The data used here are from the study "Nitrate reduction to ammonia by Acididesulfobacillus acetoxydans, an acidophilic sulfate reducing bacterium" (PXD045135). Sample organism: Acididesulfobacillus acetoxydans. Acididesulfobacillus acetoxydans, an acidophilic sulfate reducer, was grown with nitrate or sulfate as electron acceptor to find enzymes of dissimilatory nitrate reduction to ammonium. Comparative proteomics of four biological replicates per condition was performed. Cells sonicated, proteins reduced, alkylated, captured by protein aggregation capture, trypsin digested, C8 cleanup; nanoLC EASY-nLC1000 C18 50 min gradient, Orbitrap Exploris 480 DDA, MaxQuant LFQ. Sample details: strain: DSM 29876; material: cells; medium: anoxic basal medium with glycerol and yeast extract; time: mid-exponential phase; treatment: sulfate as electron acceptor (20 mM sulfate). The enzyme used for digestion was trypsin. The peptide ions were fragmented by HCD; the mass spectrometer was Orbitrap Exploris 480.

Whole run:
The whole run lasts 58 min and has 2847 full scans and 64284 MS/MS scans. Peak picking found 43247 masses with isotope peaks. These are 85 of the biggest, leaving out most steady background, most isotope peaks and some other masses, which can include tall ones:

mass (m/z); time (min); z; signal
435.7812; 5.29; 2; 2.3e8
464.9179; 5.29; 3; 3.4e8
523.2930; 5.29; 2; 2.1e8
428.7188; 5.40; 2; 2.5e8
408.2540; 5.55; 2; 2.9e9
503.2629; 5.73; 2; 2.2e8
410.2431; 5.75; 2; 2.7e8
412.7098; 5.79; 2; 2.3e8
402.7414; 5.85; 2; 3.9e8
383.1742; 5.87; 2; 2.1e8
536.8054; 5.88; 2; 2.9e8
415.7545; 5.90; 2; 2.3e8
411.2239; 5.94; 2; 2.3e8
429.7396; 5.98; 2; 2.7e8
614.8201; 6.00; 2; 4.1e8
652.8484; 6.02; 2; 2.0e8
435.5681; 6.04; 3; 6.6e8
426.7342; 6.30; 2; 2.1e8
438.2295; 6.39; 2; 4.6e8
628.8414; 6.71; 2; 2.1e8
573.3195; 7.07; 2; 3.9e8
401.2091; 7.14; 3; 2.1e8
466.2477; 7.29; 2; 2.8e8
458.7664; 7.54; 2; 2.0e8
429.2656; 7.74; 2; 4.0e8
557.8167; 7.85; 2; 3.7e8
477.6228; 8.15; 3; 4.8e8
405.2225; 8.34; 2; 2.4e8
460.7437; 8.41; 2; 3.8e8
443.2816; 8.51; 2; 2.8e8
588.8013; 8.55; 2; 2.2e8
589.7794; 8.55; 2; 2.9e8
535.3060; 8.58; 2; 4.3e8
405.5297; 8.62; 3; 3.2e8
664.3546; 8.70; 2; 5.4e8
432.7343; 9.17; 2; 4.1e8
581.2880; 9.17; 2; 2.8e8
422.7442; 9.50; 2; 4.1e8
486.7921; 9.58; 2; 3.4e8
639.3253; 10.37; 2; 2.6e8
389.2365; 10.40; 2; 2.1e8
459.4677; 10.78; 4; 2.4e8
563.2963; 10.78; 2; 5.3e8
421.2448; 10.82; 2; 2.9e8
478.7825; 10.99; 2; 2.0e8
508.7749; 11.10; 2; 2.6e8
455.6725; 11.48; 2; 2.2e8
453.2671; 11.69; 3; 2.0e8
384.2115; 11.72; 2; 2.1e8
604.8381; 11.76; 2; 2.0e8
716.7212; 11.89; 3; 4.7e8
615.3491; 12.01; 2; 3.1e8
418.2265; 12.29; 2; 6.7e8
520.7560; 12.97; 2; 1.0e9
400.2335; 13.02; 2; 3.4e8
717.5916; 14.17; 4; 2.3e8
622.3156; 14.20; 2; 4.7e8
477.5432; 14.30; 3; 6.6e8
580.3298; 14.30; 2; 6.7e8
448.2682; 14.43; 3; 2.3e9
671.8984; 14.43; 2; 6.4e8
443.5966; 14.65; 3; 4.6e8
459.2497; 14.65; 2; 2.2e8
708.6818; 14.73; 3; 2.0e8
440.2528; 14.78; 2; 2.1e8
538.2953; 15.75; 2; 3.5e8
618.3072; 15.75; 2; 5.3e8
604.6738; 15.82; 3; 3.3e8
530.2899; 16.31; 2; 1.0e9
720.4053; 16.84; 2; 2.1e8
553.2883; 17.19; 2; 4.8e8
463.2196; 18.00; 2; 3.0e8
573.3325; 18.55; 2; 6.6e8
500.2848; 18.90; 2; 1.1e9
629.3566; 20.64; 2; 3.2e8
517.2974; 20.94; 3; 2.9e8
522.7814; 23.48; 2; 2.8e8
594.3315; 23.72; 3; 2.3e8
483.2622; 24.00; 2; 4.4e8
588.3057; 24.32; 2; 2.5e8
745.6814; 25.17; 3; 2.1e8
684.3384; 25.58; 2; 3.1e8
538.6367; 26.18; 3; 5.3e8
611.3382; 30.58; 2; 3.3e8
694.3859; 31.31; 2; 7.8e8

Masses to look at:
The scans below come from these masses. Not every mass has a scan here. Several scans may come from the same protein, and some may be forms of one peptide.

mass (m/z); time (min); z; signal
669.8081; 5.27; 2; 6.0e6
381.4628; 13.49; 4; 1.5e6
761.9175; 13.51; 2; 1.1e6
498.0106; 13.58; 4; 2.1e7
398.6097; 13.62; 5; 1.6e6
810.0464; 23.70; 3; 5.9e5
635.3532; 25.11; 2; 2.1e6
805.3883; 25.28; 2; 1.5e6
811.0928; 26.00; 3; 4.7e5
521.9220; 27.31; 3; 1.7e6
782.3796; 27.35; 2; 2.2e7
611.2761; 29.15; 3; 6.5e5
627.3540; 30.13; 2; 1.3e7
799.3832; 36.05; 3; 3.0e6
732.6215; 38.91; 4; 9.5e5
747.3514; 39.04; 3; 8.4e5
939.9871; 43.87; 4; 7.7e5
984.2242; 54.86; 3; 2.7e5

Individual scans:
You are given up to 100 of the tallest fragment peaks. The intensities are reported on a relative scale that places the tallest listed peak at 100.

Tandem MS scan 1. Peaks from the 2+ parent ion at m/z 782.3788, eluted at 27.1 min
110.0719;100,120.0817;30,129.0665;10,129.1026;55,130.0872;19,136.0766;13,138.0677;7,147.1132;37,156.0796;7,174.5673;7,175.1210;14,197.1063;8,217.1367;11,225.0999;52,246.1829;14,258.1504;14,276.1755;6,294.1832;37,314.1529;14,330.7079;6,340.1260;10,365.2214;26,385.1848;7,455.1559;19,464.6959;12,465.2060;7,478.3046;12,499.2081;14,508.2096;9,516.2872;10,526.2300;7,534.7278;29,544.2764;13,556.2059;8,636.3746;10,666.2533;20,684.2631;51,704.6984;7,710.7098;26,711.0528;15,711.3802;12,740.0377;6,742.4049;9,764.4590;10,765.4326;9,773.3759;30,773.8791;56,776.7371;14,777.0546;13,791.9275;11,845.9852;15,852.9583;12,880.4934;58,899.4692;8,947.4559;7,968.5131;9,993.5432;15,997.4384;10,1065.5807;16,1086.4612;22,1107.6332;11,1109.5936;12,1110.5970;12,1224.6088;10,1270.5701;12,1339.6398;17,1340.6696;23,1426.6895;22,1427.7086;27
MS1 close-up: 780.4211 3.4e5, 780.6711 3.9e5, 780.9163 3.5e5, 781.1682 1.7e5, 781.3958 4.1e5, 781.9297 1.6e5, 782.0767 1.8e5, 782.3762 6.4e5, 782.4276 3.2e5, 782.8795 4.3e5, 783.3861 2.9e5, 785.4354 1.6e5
Leading candidate: HSDDTQPFSALAFK
Est. probability: 99%
Source protein: Elongation factor G (fusA, A0A8S0W1Y7)
Ion assignments:
110.0719,imm H
120.0817,imm F
129.1026,y_1-H2O
130.0872,y_1-NH3
147.1132,y_1
197.1063,a_2
225.0999,b_2
294.1832,y_2
340.1260,b_3
365.2214,y_3
455.1559,b_4
464.6959,b_8++
478.3046,y_4
499.2081,b_9-H2O++
508.2096,b_9++
516.2872,PFSAL internal
534.7278,b_10-H2O++
556.2059,b_5
636.3746,y_6
666.2533,b_6-H2O
684.2631,b_6
765.4326,y_7-H2O
773.3759,p-H2O++
773.8791,p-H2O++ iso1
880.4934,y_8
1086.4612,b_10
1109.5936,y_10
1110.5970,y_10 iso1
1224.6088,y_11
1270.5701,b_12
1339.6398,y_12
1426.6895,y_13

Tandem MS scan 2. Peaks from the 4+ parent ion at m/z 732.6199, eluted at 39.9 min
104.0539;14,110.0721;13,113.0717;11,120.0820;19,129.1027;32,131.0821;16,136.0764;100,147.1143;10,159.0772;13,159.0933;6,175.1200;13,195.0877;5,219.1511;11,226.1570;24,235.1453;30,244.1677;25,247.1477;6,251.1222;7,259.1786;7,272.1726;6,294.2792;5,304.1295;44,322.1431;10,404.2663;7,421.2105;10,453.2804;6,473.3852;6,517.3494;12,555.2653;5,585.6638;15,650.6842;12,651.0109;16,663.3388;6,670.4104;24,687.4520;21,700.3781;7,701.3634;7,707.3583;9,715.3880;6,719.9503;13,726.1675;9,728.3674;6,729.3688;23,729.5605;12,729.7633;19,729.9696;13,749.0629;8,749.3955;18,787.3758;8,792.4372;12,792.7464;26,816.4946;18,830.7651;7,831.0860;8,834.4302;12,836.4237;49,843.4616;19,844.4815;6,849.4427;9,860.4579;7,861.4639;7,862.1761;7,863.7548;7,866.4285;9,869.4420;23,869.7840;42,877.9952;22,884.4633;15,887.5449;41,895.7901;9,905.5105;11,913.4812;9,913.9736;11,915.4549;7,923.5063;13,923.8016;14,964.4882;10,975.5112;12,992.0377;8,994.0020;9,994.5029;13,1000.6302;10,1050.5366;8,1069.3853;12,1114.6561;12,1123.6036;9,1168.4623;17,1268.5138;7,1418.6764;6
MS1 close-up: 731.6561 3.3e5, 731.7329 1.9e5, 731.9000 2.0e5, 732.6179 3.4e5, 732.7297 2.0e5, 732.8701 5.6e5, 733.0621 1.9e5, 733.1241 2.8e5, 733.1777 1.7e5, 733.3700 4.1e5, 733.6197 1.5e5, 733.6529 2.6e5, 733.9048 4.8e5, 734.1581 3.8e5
Leading candidate: GTYVMMFDHYEDVPKNIAEGIITKR
Est. probability: 99%
Source protein: Elongation factor G (fusA, A0A8S0W1Y7)
Ion assignments:
104.0539,imm M
110.0721,imm H
120.0820,imm F
131.0821,a_2
136.0764,imm Y
159.0772,b_2
175.1200,y_1
226.1570,PK internal
259.1786,y_4++
304.1295,b_3-H2O
322.1431,b_3
404.2663,y_3
421.2105,b_4
517.3494,y_4
670.4104,y_12++
687.4520,y_6
719.9503,y_13++
728.3674,p-NH3++++
749.0629,y_19+++
749.3955,y_19+++ iso1
792.7464,y_20+++
816.4946,y_7
836.4237,y_21+++
869.4420,y_22+++
869.7840,y_22+++ iso1
887.5449,y_8
923.5063,y_16++
923.8016,y_23+++
992.0377,y_17++
1000.6302,y_9
1114.6561,y_10

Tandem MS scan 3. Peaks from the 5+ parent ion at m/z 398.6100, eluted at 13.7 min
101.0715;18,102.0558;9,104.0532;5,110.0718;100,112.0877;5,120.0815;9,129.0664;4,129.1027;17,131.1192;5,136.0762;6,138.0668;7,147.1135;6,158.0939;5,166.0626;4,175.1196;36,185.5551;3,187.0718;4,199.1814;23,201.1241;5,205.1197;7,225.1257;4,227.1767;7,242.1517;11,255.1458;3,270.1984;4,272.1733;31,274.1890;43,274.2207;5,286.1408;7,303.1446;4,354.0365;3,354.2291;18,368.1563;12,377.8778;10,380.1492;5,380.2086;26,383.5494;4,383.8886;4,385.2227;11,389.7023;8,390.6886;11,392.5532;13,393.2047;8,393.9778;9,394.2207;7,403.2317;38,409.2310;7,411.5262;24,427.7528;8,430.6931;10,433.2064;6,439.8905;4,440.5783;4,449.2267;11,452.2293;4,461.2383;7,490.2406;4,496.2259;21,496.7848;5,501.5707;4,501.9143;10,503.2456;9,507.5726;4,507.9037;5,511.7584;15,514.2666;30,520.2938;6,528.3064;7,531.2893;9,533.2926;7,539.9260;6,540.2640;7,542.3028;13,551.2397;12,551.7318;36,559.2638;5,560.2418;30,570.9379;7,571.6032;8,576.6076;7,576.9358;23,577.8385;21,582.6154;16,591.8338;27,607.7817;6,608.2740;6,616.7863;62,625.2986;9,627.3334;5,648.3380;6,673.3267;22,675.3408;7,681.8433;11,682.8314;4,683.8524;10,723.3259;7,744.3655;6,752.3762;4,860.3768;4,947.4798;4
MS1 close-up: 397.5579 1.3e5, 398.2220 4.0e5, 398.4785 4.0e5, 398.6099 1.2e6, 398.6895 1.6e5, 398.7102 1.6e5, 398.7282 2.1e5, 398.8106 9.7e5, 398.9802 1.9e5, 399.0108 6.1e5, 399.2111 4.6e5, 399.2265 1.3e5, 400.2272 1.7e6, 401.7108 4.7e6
Leading candidate: ILQMHANHREDIQEVR
Est. probability: 99%
Source protein: Elongation factor G (fusA, A0A8S0W1Y7)
Ion assignments:
101.0715,imm Q
102.0558,imm E
104.0532,imm M
110.0718,imm H
112.0877,imm R-NH3
158.0939,y_1-NH3
175.1196,y_1
199.1814,a_2
227.1767,b_2
274.1890,y_2
380.2086,y_6++
385.2227,y_3-H2O
403.2317,y_3
449.2267,b_11+++
501.9143,y_12+++
514.2666,y_4-NH3
531.2893,y_4
648.3380,y_10++
673.3267,b_11++
675.3408,y_11-NH3++
683.8524,y_11++
752.3762,y_12++

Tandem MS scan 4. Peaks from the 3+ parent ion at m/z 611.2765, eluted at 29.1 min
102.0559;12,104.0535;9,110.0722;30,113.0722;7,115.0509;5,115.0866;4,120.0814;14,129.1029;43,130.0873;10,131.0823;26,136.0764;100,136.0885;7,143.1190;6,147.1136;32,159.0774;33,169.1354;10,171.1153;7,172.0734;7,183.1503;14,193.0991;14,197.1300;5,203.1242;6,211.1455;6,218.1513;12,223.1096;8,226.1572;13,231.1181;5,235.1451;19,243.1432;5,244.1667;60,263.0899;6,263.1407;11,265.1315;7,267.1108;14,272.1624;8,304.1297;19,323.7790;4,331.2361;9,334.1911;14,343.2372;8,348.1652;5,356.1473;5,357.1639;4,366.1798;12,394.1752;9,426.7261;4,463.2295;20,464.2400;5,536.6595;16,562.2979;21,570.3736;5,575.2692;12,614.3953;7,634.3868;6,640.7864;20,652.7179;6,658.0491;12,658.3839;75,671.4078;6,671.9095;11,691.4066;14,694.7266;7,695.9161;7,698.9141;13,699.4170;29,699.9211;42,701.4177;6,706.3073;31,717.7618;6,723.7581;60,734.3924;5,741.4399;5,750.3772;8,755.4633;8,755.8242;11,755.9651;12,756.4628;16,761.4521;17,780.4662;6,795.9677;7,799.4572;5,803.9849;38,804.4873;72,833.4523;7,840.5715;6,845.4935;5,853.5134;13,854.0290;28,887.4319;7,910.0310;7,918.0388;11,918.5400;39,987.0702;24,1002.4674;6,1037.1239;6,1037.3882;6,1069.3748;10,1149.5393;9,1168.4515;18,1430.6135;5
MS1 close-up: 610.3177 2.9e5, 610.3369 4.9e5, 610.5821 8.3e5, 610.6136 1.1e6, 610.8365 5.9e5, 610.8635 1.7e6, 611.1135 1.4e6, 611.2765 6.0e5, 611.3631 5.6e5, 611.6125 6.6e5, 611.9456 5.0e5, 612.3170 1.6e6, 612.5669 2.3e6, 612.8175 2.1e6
Leading candidate: GTYVMMFDHYEDVPK
Est. probability: 99%
Source protein: Elongation factor G (fusA, A0A8S0W1Y7)
Ion assignments:
102.0559,imm E
104.0535,imm M
110.0722,imm H
120.0814,imm F
129.1029,y_1-H2O
130.0873,y_1-NH3
131.0823,a_2
136.0764,imm Y
147.1136,y_1
159.0774,b_2
226.1572,y_2-H2O
244.1667,y_2
304.1297,b_3-H2O
343.2372,y_3
575.2692,y_9++
640.7864,y_10++
706.3073,y_11++
750.3772,y_6
887.4319,y_7
1002.4674,y_8
1149.5393,y_9
Probable second peptide in the scan: TGIPVHEVPLEEALKREPLLAK, charge 4, m/z 610.61; its peaks: y_2 218.1513, b_3 272.1624, y_3 331.2361, b_7 734.3924, b_8 833.4523

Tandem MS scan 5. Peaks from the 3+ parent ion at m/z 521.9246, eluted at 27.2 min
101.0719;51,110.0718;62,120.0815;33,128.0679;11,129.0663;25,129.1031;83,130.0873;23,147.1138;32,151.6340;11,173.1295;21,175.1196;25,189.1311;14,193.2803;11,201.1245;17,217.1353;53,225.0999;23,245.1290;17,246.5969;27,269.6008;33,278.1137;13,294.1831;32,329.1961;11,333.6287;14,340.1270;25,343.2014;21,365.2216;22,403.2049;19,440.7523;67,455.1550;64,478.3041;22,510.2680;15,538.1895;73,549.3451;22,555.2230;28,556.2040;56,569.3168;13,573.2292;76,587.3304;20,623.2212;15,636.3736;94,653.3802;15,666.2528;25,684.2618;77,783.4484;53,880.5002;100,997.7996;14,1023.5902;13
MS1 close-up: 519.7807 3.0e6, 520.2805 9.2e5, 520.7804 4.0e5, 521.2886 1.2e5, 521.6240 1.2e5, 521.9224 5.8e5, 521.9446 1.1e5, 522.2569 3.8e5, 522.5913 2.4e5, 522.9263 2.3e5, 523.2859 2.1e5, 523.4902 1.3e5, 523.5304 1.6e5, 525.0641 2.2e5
The same neutral mass as scan 1, in a different charge state and at about the same time. The peaks in common include that scan's b_5, b_6, y_1, y_2, y_3, y_4, y_6 and y_8.
Leading candidate: HSDDTQPFSALAFK
Est. probability: 99%
Source protein: Elongation factor G (fusA, A0A8S0W1Y7)
Ion assignments:
101.0719,imm Q
110.0718,imm H
120.0815,imm F
129.1031,y_1-H2O
130.0873,y_1-NH3
147.1138,y_1
217.1353,PF-CO internal
225.0999,b_2
245.1290,PF internal
269.6008,b_5-H2O++
294.1831,y_2
333.6287,b_6-H2O++
340.1270,b_3
343.2014,SALA internal
365.2216,y_3
440.7523,y_8++
455.1550,b_4
478.3041,y_4
538.1895,b_5-H2O
549.3451,y_5
556.2040,b_5
636.3736,y_6
666.2528,b_6-H2O
684.2618,b_6
783.4484,y_7
880.5002,y_8

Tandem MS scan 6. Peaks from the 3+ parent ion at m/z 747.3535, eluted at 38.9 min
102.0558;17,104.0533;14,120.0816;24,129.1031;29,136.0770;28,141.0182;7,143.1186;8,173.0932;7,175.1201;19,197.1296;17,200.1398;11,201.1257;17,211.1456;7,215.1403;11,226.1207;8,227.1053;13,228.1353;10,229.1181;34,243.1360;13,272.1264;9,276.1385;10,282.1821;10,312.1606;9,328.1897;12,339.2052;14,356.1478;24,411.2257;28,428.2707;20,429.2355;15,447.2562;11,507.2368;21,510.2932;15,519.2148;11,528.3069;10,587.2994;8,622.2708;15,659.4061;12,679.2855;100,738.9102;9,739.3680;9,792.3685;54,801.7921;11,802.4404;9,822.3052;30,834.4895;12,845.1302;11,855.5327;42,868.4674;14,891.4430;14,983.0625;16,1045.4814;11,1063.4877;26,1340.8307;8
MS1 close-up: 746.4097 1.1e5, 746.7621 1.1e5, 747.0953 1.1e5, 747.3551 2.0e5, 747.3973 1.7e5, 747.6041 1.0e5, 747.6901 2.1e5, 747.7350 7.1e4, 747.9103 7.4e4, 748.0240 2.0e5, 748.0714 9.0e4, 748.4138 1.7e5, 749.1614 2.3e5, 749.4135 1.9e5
Leading candidate: VEVTVPEEYMGDVIGDMNSR
Est. probability: 99%
Source protein: Elongation factor G (fusA, A0A8S0W1Y7)
Ion assignments:
102.0558,imm E
104.0533,imm M
136.0770,imm Y
175.1201,y_1
197.1296,VP internal
201.1257,a_2
227.1053,PE internal
229.1181,b_2
272.1264,GDV internal
328.1897,b_3
356.1478,PEE internal
411.2257,b_4-H2O
429.2355,b_4
507.2368,y_4
510.2932,b_5-H2O
519.2148,PEEY internal
528.3069,b_5
622.2708,y_5
679.2855,y_6
792.3685,y_7
891.4430,y_8
1045.4814,y_10-H2O
1063.4877,y_10

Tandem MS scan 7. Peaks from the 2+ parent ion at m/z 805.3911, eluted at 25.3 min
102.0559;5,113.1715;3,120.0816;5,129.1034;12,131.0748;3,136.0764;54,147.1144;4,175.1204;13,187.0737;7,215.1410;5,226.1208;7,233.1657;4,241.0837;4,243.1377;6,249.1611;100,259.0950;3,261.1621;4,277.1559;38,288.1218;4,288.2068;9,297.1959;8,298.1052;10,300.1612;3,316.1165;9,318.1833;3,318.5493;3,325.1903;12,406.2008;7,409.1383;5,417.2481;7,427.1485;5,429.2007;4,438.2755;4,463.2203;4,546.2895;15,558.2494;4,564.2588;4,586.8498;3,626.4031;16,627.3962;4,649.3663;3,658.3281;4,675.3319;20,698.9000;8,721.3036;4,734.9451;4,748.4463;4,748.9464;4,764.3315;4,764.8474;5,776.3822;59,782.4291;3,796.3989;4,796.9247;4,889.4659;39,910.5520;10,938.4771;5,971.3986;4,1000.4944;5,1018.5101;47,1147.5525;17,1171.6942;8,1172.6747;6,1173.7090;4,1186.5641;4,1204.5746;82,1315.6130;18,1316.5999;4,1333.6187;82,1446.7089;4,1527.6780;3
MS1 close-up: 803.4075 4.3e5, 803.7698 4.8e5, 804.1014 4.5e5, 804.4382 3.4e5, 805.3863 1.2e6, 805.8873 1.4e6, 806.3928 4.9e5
Leading candidate: YLEGEELTEEEIR
Est. probability: 99%
Source protein: Elongation factor G (fusA, A0A8S0W1Y7)
Ion assignments:
102.0559,imm E
136.0764,imm Y
175.1204,y_1
187.0737,EG internal
215.1410,LT internal
241.0837,EE-H2O internal
249.1611,a_2
259.0950,EE internal
277.1559,b_2
288.2068,y_2
298.1052,EGE-H2O internal
316.1165,EGE internal
406.2008,b_3
417.2481,y_3
429.2007,LEGE internal
463.2203,b_4
546.2895,y_4
675.3319,y_5
721.3036,b_6
776.3822,y_6
889.4659,y_7
1000.4944,y_8-H2O
1018.5101,y_8
1147.5525,y_9
1186.5641,y_10-H2O
1204.5746,y_10
1315.6130,y_11-H2O
1316.5999,y_11-NH3
1333.6187,y_11
1446.7089,y_12

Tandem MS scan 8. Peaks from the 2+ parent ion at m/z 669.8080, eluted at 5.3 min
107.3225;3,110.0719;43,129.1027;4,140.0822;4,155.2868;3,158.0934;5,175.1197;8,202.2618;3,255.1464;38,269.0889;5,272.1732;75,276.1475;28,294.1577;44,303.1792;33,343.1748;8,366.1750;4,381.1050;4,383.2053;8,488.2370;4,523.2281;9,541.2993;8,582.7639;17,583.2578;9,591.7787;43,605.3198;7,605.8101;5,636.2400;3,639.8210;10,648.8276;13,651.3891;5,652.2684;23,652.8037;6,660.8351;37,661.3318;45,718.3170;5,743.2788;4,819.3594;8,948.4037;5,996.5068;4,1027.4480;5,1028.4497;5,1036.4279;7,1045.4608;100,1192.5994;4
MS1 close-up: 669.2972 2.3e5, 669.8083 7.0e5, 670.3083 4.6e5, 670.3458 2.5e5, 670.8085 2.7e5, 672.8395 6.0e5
Leading candidate: GVHPETGENDQR
Est. probability: 99%
Source protein: Elongation factor G (fusA, A0A8S0W1Y7)
Ion assignments:
110.0719,imm H
129.1027,a_2
158.0934,y_1-NH3
175.1197,y_1
276.1475,b_3-H2O
294.1577,b_3
303.1792,y_2
523.2281,y_9++
582.7639,y_10-H2O++
583.2578,y_10-NH3++
718.3170,y_6
819.3594,y_7
948.4037,y_8
1027.4480,y_9-H2O
1028.4497,y_9-H2O iso1
1036.4279,b_10
1045.4608,y_9

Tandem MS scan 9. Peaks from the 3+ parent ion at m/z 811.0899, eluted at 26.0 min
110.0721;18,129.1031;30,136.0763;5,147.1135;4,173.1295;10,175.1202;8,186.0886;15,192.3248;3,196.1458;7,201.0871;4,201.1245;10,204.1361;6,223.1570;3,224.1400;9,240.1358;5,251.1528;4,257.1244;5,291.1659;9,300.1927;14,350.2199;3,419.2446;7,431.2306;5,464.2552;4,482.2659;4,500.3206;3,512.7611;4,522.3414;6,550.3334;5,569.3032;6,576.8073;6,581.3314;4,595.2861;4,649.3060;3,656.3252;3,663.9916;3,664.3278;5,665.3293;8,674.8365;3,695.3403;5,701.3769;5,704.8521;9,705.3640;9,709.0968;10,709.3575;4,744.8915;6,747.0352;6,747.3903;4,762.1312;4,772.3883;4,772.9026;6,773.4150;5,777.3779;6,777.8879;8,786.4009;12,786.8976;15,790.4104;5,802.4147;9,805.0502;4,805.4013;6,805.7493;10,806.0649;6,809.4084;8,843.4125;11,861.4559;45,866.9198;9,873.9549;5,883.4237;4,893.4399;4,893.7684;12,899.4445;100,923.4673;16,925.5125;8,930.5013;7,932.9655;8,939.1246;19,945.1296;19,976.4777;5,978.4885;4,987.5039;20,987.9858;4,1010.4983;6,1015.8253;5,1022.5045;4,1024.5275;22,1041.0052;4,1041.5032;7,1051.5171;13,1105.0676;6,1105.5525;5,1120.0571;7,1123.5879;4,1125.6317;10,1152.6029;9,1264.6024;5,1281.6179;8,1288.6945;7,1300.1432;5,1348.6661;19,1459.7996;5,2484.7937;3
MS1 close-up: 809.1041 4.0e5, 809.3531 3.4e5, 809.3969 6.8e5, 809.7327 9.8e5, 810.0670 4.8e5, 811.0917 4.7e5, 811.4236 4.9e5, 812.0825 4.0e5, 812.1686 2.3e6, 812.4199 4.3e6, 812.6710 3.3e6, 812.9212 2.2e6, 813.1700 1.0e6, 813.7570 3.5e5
Leading candidate: ANAESVINSSGLYTVSN[-17.0265]GKVNPVK
Est. probability: 20%
Lower-ranked matches: ANAESVINSSGLYTVSNGKVN[-17.0265]PVK (15%)
Positional isomers that this scan does not fully resolve.
Source protein: Multiple sugar-binding periplasmic receptor ChvE (DEACI_0417, A0A8S0WW24), if the peptide is right
Ion assignments (top candidate):
129.1031,y_1-H2O
136.0763,imm Y
147.1135,y_1
186.0886,b_2
257.1244,b_3
773.4150,y_15++
805.4013,p-NH3+++
873.9549,y_17++
925.5125,y_9
930.5013,y_18++
987.9858,b_20++
1123.5879,y_22++
1125.6317,y_11
1288.6945,y_12

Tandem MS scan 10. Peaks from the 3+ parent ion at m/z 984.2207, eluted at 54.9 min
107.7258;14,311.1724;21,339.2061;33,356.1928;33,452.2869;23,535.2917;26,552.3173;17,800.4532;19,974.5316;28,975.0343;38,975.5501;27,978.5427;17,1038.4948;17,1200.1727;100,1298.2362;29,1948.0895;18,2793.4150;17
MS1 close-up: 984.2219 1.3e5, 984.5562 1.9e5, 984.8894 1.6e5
Leading candidate: LGANPVPIQLPIGVEDSFKGIVDLVTMK
Est. probability: 60%
Source protein: Elongation factor G (fusA, A0A8S0W1Y7), if the peptide is right
Ion assignments:
311.1724,NPV internal
339.2061,PIQ internal
356.1928,b_4
452.2869,PIQL internal
535.2917,b_6-NH3
552.3173,b_6
974.5316,y_18++
975.0343,y_18++ iso1
975.5501,y_9
978.5427,p-NH3+++
1200.1727,y_22++
1298.2362,y_24++

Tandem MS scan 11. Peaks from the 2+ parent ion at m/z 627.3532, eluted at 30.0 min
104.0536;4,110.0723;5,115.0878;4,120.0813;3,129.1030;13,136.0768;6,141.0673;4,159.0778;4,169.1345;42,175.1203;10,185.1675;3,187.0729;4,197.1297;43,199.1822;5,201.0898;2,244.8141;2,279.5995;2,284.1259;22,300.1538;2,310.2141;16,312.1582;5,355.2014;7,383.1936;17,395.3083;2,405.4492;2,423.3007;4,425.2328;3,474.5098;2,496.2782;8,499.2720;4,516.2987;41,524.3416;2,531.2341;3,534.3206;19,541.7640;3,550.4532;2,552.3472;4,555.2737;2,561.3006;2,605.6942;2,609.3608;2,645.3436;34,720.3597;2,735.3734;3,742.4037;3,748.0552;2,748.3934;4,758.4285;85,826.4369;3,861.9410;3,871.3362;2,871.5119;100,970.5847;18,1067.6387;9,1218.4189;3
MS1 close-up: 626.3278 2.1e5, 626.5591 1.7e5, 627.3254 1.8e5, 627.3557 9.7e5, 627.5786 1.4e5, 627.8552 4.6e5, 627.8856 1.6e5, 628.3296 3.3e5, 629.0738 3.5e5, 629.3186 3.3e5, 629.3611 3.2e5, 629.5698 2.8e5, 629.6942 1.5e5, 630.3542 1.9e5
Leading candidate: ADPVILEPIMR
Est. probability: 99%
Source protein: Elongation factor G (fusA, A0A8S0W1Y7)
Ion assignments:
104.0536,imm M
159.0778,a_2
169.1345,PV-CO internal
175.1203,y_1
187.0729,b_2
197.1297,PV internal
284.1259,b_3
310.2141,PVI internal
312.1582,DPV internal
355.2014,a_4
383.1936,b_4
423.3007,PVIL internal
496.2782,b_5
499.2720,y_4-NH3
516.2987,y_4
534.3206,y_9++
609.3608,b_6
645.3436,y_5
758.4285,y_6
871.5119,y_7
970.5847,y_8
1067.6387,y_9

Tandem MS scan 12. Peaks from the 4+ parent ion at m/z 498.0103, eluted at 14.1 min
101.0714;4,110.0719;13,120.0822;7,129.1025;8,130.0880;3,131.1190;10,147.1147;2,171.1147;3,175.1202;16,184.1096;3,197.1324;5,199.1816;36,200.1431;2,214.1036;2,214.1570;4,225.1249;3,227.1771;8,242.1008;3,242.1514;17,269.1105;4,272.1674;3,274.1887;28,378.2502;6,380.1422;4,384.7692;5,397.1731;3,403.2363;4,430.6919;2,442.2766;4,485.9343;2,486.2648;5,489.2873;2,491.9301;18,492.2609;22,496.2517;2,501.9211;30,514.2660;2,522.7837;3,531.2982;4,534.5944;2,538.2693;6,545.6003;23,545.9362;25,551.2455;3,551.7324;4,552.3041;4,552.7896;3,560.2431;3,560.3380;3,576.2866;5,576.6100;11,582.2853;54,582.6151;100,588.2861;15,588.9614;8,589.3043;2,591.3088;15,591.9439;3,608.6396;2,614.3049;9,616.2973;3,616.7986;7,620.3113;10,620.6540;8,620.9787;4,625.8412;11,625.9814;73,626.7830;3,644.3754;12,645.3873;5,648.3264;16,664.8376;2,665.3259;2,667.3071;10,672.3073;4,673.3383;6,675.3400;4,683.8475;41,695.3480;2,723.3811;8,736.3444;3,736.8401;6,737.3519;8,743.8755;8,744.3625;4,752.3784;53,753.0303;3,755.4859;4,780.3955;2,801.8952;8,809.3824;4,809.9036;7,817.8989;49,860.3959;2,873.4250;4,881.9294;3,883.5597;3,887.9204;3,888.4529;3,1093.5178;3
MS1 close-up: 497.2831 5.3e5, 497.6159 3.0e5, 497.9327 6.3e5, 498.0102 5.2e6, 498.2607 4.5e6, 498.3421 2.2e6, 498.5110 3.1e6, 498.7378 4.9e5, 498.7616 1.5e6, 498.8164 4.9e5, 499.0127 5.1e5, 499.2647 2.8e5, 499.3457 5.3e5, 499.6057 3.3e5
Same neutral mass as scan 3, in a different charge state and at about the same time. Shared peaks include that scan's y_1, y_2, y_3, y_4, y_10++, y_11++, y_12++ and y_12+++.
Leading candidate: ILQMHANHREDIQEVR
Est. probability: 99%
Source protein: Elongation factor G (fusA, A0A8S0W1Y7)
Ion assignments:
101.0714,imm Q
110.0719,imm H
175.1202,y_1
199.1816,a_2
214.1570,LQ-CO internal
227.1771,b_2
242.1514,LQ internal
269.1105,MH internal
274.1887,y_2
403.2363,y_3
501.9211,y_12+++
514.2660,y_4-NH3
522.7837,y_8++
531.2982,y_4
545.6003,y_13+++
545.9362,y_13+++ iso1
588.2861,y_14+++
591.3088,y_9++
625.9814,y_15+++
644.3754,y_5
648.3264,y_10++
673.3383,b_11++
675.3400,y_11-NH3++
683.8475,y_11++
743.8755,y_12-NH3++
752.3784,y_12++
809.3824,y_13-NH3++
817.8989,y_13++
873.4250,y_14-NH3++
881.9294,y_14++
888.4529,y_7

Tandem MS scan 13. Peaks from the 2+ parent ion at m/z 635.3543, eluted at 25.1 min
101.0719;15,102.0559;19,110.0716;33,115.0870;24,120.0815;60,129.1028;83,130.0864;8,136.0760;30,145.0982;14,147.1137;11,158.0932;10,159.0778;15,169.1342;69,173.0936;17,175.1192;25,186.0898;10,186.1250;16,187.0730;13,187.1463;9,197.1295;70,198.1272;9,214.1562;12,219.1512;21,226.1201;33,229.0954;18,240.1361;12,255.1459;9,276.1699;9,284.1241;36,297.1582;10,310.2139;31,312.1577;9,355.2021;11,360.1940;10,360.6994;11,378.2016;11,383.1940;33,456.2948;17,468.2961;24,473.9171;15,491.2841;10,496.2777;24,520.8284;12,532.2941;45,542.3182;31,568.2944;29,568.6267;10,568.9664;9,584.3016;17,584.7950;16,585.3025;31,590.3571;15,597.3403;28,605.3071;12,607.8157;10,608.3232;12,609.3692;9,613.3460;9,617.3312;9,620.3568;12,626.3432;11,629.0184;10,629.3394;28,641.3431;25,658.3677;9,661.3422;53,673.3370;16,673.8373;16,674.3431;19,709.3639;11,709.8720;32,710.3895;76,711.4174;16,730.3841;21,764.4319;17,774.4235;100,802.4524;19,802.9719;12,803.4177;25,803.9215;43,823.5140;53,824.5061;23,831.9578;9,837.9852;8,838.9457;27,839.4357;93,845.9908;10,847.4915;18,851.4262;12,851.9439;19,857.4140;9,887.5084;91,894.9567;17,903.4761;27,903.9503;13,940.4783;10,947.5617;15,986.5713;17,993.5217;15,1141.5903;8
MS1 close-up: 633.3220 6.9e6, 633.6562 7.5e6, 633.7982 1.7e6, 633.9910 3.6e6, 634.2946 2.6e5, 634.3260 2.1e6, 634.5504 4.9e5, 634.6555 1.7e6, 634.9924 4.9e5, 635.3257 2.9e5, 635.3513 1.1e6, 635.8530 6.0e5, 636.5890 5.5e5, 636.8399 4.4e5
Relative to scan 11, the neutral mass is about 16.00 Da heavier. Shared peaks include that scan's b_2, b_3, b_4, b_5, b_6 and y_1. Moved by the same mass: that scan's y_4 to 532.2941, y_5 to 661.3422, y_6 to 774.4235, y_7 to 887.5084, y_8 to 986.5713.
Leading candidate: ADPVILEPIM[+15.9949]R
Est. probability: 99%
Source protein: Elongation factor G (fusA, A0A8S0W1Y7)
Ion assignments:
102.0559,imm E
158.0932,y_1-NH3
159.0778,a_2
175.1192,y_1
187.0730,b_2
284.1241,b_3
310.2139,PVI internal
312.1577,DPV internal
355.2021,a_4
383.1940,b_4
468.2961,y_4-CH4SO
496.2777,b_5
532.2941,y_4
542.3182,y_9++
597.3403,y_5-CH4SO
609.3692,b_6
626.3432,p-H2O++
661.3422,y_5
774.4235,y_6
823.5140,y_7-CH4SO
887.5084,y_7
986.5713,y_8

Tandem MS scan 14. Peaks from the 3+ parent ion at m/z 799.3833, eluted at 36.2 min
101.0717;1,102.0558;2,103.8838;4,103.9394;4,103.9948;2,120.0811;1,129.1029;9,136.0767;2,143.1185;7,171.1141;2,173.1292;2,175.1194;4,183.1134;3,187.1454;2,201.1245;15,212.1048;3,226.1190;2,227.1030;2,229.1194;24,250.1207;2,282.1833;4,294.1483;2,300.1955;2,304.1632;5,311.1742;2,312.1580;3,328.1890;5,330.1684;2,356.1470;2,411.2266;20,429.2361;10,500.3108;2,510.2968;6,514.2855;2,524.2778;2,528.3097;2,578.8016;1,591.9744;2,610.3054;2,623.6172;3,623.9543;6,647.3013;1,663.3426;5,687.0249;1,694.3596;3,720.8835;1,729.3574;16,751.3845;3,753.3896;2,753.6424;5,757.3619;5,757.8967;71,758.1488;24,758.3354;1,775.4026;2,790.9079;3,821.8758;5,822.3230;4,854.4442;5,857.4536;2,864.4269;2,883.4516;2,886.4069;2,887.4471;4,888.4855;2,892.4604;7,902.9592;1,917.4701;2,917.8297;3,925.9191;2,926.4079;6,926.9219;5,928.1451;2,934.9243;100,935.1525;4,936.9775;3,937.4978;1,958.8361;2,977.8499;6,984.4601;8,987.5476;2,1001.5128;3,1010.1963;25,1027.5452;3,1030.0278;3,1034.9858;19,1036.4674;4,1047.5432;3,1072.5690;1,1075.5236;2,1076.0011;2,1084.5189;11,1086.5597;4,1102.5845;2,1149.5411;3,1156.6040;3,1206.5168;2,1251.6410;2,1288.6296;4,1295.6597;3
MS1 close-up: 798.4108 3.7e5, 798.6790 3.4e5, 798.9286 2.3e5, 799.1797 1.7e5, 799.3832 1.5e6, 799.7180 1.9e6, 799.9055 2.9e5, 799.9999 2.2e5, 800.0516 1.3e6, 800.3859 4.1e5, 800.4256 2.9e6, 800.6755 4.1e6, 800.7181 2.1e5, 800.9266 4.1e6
Compared with scan 6, this peptide measures about 156.09 Da heavier. Recurring here: scan 6's b_2, b_3, b_4, b_5 and y_1. Shifted by that mass: that scan's y_8 to 1047.5432 (y_9 here).
Leading candidate: VEVTVPEEYMGDVIGDMNSRR
Est. probability: 99%
Source protein: Elongation factor G (fusA, A0A8S0W1Y7)
Ion assignments:
102.0558,imm E
136.0767,imm Y
143.1185,IG-CO internal
171.1141,IG internal
175.1194,y_1
201.1245,a_2
227.1030,PE internal
229.1194,b_2
300.1955,a_3
312.1580,EVT-H2O internal
328.1890,b_3
330.1684,EVT internal
356.1470,PEE internal
411.2266,b_4-H2O
429.2361,b_4
500.3108,a_5
510.2968,b_5-H2O
514.2855,y_4-H2O
524.2778,y_9++
528.3097,b_5
610.3054,y_11++
663.3426,y_5
757.3619,y_13++
821.8758,y_14++
883.4516,b_8
886.4069,y_15++
925.9191,y_16-H2O++
926.4079,y_16-NH3++
934.9243,y_16++
984.4601,y_17++
1034.9858,y_18++
1047.5432,y_9
1075.5236,y_19-H2O++
1076.0011,y_19-NH3++
1084.5189,y_19++

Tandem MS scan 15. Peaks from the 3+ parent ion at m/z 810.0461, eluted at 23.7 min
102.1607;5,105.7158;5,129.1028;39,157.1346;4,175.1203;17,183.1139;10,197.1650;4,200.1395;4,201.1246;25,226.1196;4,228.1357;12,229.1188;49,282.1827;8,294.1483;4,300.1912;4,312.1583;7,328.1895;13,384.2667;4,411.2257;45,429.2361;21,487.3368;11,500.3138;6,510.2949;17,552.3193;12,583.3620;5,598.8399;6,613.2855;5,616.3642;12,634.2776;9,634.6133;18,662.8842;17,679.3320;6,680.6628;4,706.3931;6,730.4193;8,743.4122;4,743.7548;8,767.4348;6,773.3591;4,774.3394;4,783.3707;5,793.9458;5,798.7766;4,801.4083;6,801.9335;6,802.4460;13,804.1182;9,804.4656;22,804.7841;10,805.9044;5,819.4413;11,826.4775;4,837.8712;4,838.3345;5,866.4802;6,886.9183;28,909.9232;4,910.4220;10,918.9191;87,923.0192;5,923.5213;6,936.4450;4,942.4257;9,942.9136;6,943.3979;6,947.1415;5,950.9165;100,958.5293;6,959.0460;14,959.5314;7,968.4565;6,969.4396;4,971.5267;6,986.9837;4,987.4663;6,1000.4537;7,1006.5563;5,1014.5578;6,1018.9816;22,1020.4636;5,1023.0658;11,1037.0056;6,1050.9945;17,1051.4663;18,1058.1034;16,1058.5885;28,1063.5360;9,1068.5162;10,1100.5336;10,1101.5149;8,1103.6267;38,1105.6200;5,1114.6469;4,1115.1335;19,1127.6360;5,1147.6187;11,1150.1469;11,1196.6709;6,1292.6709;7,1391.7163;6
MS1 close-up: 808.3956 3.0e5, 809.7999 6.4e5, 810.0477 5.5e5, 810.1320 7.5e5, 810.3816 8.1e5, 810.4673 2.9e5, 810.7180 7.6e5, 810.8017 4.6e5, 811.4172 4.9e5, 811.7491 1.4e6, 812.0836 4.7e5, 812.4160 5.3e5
Relative to scan 14, the neutral mass is about 31.99 Da heavier. Shared peaks include scan 14's b_2, b_3, b_4 and y_1. Shifted by that mass, divided by the ion's charge: scan 14's y_14++ to 837.8712, y_16++ to 950.9165, y_17++ to 1000.4537.
Leading candidate: VEVTVPEEYM[+15.9949]GDVIGDM[+15.9949]NSRR
Est. probability: 90%
Source protein: Elongation factor G (fusA, A0A8S0W1Y7)
Ion assignments:
175.1203,y_1
201.1246,a_2
229.1188,b_2
300.1912,a_3
328.1895,b_3
411.2257,b_4-H2O
429.2361,b_4
510.2949,b_5-H2O
679.3320,y_5
837.8712,y_14++
918.9191,y_16-CH4SO++
950.9165,y_16++
968.4565,y_17-CH4SO++
1000.4537,y_17++
1063.5360,y_9
Probable second peptide in the scan: KAIAQAIEQKDKPYLQDLAKR, charge 3, m/z 809.79; its peaks: b_2 200.1395, y_4 487.3368, b_6 583.3620, y_6 730.4193, y_9 1103.6267, b_11 1196.6709

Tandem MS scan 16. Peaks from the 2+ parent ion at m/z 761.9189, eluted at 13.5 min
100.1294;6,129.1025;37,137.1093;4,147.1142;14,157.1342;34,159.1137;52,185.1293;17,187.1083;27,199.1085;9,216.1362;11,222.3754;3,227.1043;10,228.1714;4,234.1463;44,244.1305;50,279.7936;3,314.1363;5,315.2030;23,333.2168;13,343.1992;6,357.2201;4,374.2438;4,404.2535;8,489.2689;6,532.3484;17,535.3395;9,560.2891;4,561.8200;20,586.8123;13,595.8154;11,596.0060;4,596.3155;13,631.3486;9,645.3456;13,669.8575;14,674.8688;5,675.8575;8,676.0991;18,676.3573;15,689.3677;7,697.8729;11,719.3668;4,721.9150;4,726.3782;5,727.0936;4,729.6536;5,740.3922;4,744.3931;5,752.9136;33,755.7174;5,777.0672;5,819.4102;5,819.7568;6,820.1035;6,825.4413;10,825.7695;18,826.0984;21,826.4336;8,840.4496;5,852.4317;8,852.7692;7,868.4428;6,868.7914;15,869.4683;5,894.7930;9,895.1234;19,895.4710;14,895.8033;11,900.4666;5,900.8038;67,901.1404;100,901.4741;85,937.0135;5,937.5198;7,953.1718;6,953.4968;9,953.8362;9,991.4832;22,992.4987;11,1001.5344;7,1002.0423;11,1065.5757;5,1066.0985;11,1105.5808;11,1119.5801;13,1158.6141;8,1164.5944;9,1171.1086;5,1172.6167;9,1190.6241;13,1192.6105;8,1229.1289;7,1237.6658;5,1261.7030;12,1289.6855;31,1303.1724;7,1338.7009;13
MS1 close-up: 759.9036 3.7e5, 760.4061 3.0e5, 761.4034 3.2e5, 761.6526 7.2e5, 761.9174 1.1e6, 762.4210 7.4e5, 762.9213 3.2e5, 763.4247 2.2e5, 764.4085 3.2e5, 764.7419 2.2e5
Leading candidate: AITDTFRADKAVSK
Est. probability: 99%
Source protein: Multiple sugar-binding periplasmic receptor ChvE (DEACI_0417, A0A8S0WW24)
Ion assignments:
129.1025,y_1-H2O
147.1142,y_1
157.1342,a_2
185.1293,b_2
216.1362,y_2-H2O
234.1463,y_2
315.2030,y_3-H2O
333.2168,y_3
404.2535,y_4
532.3484,y_5
560.2891,b_10++
561.8200,y_10++
586.8123,b_11-H2O++
595.8154,b_11++
596.3155,b_11++ iso1
645.3456,b_12++
669.8575,y_12++
752.9136,p-H2O++
991.4832,b_9
1105.5808,y_10-NH3
1119.5801,b_10
1172.6167,b_11-H2O
1190.6241,b_11
1237.6658,y_11
1261.7030,a_12
1289.6855,b_12
1338.7009,y_12

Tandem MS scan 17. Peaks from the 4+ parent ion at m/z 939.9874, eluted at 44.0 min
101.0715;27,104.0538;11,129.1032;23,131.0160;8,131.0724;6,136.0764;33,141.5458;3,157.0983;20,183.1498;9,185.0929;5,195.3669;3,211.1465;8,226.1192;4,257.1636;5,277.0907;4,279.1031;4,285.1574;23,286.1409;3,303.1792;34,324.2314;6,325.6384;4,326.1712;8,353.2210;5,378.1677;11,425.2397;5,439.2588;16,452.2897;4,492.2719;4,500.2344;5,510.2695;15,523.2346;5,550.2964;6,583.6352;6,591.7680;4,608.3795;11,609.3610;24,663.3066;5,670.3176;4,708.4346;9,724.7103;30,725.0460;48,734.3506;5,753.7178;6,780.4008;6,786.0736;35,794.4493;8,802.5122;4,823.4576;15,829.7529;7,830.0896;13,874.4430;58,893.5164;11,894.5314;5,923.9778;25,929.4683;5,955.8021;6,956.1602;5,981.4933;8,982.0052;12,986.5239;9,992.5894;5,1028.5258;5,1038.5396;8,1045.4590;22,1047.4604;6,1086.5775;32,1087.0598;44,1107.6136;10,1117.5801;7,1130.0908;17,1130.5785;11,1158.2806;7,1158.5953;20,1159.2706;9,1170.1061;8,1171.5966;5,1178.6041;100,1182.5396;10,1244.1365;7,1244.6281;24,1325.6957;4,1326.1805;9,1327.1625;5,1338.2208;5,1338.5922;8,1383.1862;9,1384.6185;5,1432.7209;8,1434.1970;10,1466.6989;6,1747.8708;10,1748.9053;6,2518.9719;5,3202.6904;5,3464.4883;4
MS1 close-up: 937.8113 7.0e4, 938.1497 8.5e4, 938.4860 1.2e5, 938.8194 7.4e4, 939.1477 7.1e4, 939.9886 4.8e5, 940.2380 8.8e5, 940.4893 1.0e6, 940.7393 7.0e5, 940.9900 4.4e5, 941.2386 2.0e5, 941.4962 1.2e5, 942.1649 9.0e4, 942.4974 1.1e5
Relative to scan 8, this peptide measures about 2418.32 Da heavier. The peaks in common include scan 8's y_2, y_9 and y_9++.
Leading candidate: GVQPLLDAVVDYMPSPLDVPAIKGVHPETGENDQR
Est. probability: 99%
Source protein: Elongation factor G (fusA, A0A8S0W1Y7)
Ion assignments:
101.0715,imm Q
104.0538,imm M
129.1032,a_2
136.0764,imm Y
157.0983,b_2
183.1498,PL-CO internal
185.0929,PS internal
211.1465,PL internal
226.1192,QP internal
257.1636,a_3
285.1574,b_3
286.1409,DAV internal
303.1792,y_2
324.2314,PLL internal
326.1712,PLD internal
378.1677,VDY internal
425.2397,PLDV internal
439.2588,PLLD internal
452.2897,QPLL internal
523.2346,y_9++
591.7680,y_10++
608.3795,b_6
609.3610,PLLDAV internal
724.7103,y_20+++
725.0460,y_20+++ iso1
753.7178,y_21+++
786.0736,y_22+++
794.4493,b_8
829.7529,y_23+++
830.0896,y_23+++ iso1
874.4430,y_16++
893.5164,b_9
923.9778,y_17++
981.4933,y_18++
992.5894,b_10
1045.4590,y_9
1086.5775,y_20++
1107.6136,b_11
1130.0908,y_21++
1170.1061,y_22-NH3++
1178.6041,y_22++
1244.1365,y_23++
1338.5922,y_12
1383.1862,y_25++
1432.7209,y_26++
1466.6989,y_13
1747.8708,y_16

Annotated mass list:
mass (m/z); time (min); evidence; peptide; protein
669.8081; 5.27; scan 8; GVHPETGENDQR; fusA
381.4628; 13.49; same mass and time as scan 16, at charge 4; AITDTFRADKAVSK; Multiple sugar-binding periplasmic receptor ChvE (A0A8S0WW24)
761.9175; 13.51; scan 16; AITDTFRADKAVSK; Multiple sugar-binding periplasmic receptor ChvE (A0A8S0WW24)
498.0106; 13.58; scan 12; ILQMHANHREDIQEVR; fusA
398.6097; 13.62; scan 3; ILQMHANHREDIQEVR; fusA
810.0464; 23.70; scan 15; VEVTVPEEYM[+15.9949]GDVIGDM[+15.9949]NSRR; fusA
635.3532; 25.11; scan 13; ADPVILEPIM[+15.9949]R; fusA
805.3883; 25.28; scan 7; YLEGEELTEEEIR; fusA
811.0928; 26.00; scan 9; ANAESVINSSGLYTVSN[-17.0265]GKVNPVK (only a guess); Multiple sugar-binding periplasmic receptor ChvE (A0A8S0WW24), if the peptide is right
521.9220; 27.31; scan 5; HSDDTQPFSALAFK; fusA
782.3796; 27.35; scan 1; HSDDTQPFSALAFK; fusA
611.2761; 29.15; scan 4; GTYVMMFDHYEDVPK; fusA
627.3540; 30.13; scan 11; ADPVILEPIMR; fusA
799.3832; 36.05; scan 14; VEVTVPEEYMGDVIGDMNSRR; fusA
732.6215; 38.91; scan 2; GTYVMMFDHYEDVPKNIAEGIITKR; fusA
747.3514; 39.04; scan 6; VEVTVPEEYMGDVIGDMNSR; fusA
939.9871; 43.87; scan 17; GVQPLLDAVVDYMPSPLDVPAIKGVHPETGENDQR; fusA
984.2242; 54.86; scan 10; LGANPVPIQLPIGVEDSFKGIVDLVTMK (uncertain); fusA, if the peptide is right

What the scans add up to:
- Scans 1, 2, 3, 4, 5, 6, 7, 8, 11, 12, 13, 14, 15 and 17: 10 peptides of Elongation factor G (fusA, A0A8S0W1Y7). These scans cover residues 229-241, 266-314, 354-369, 595-626 and 665-689 of its 692 residues. Scan 10 may belong here too.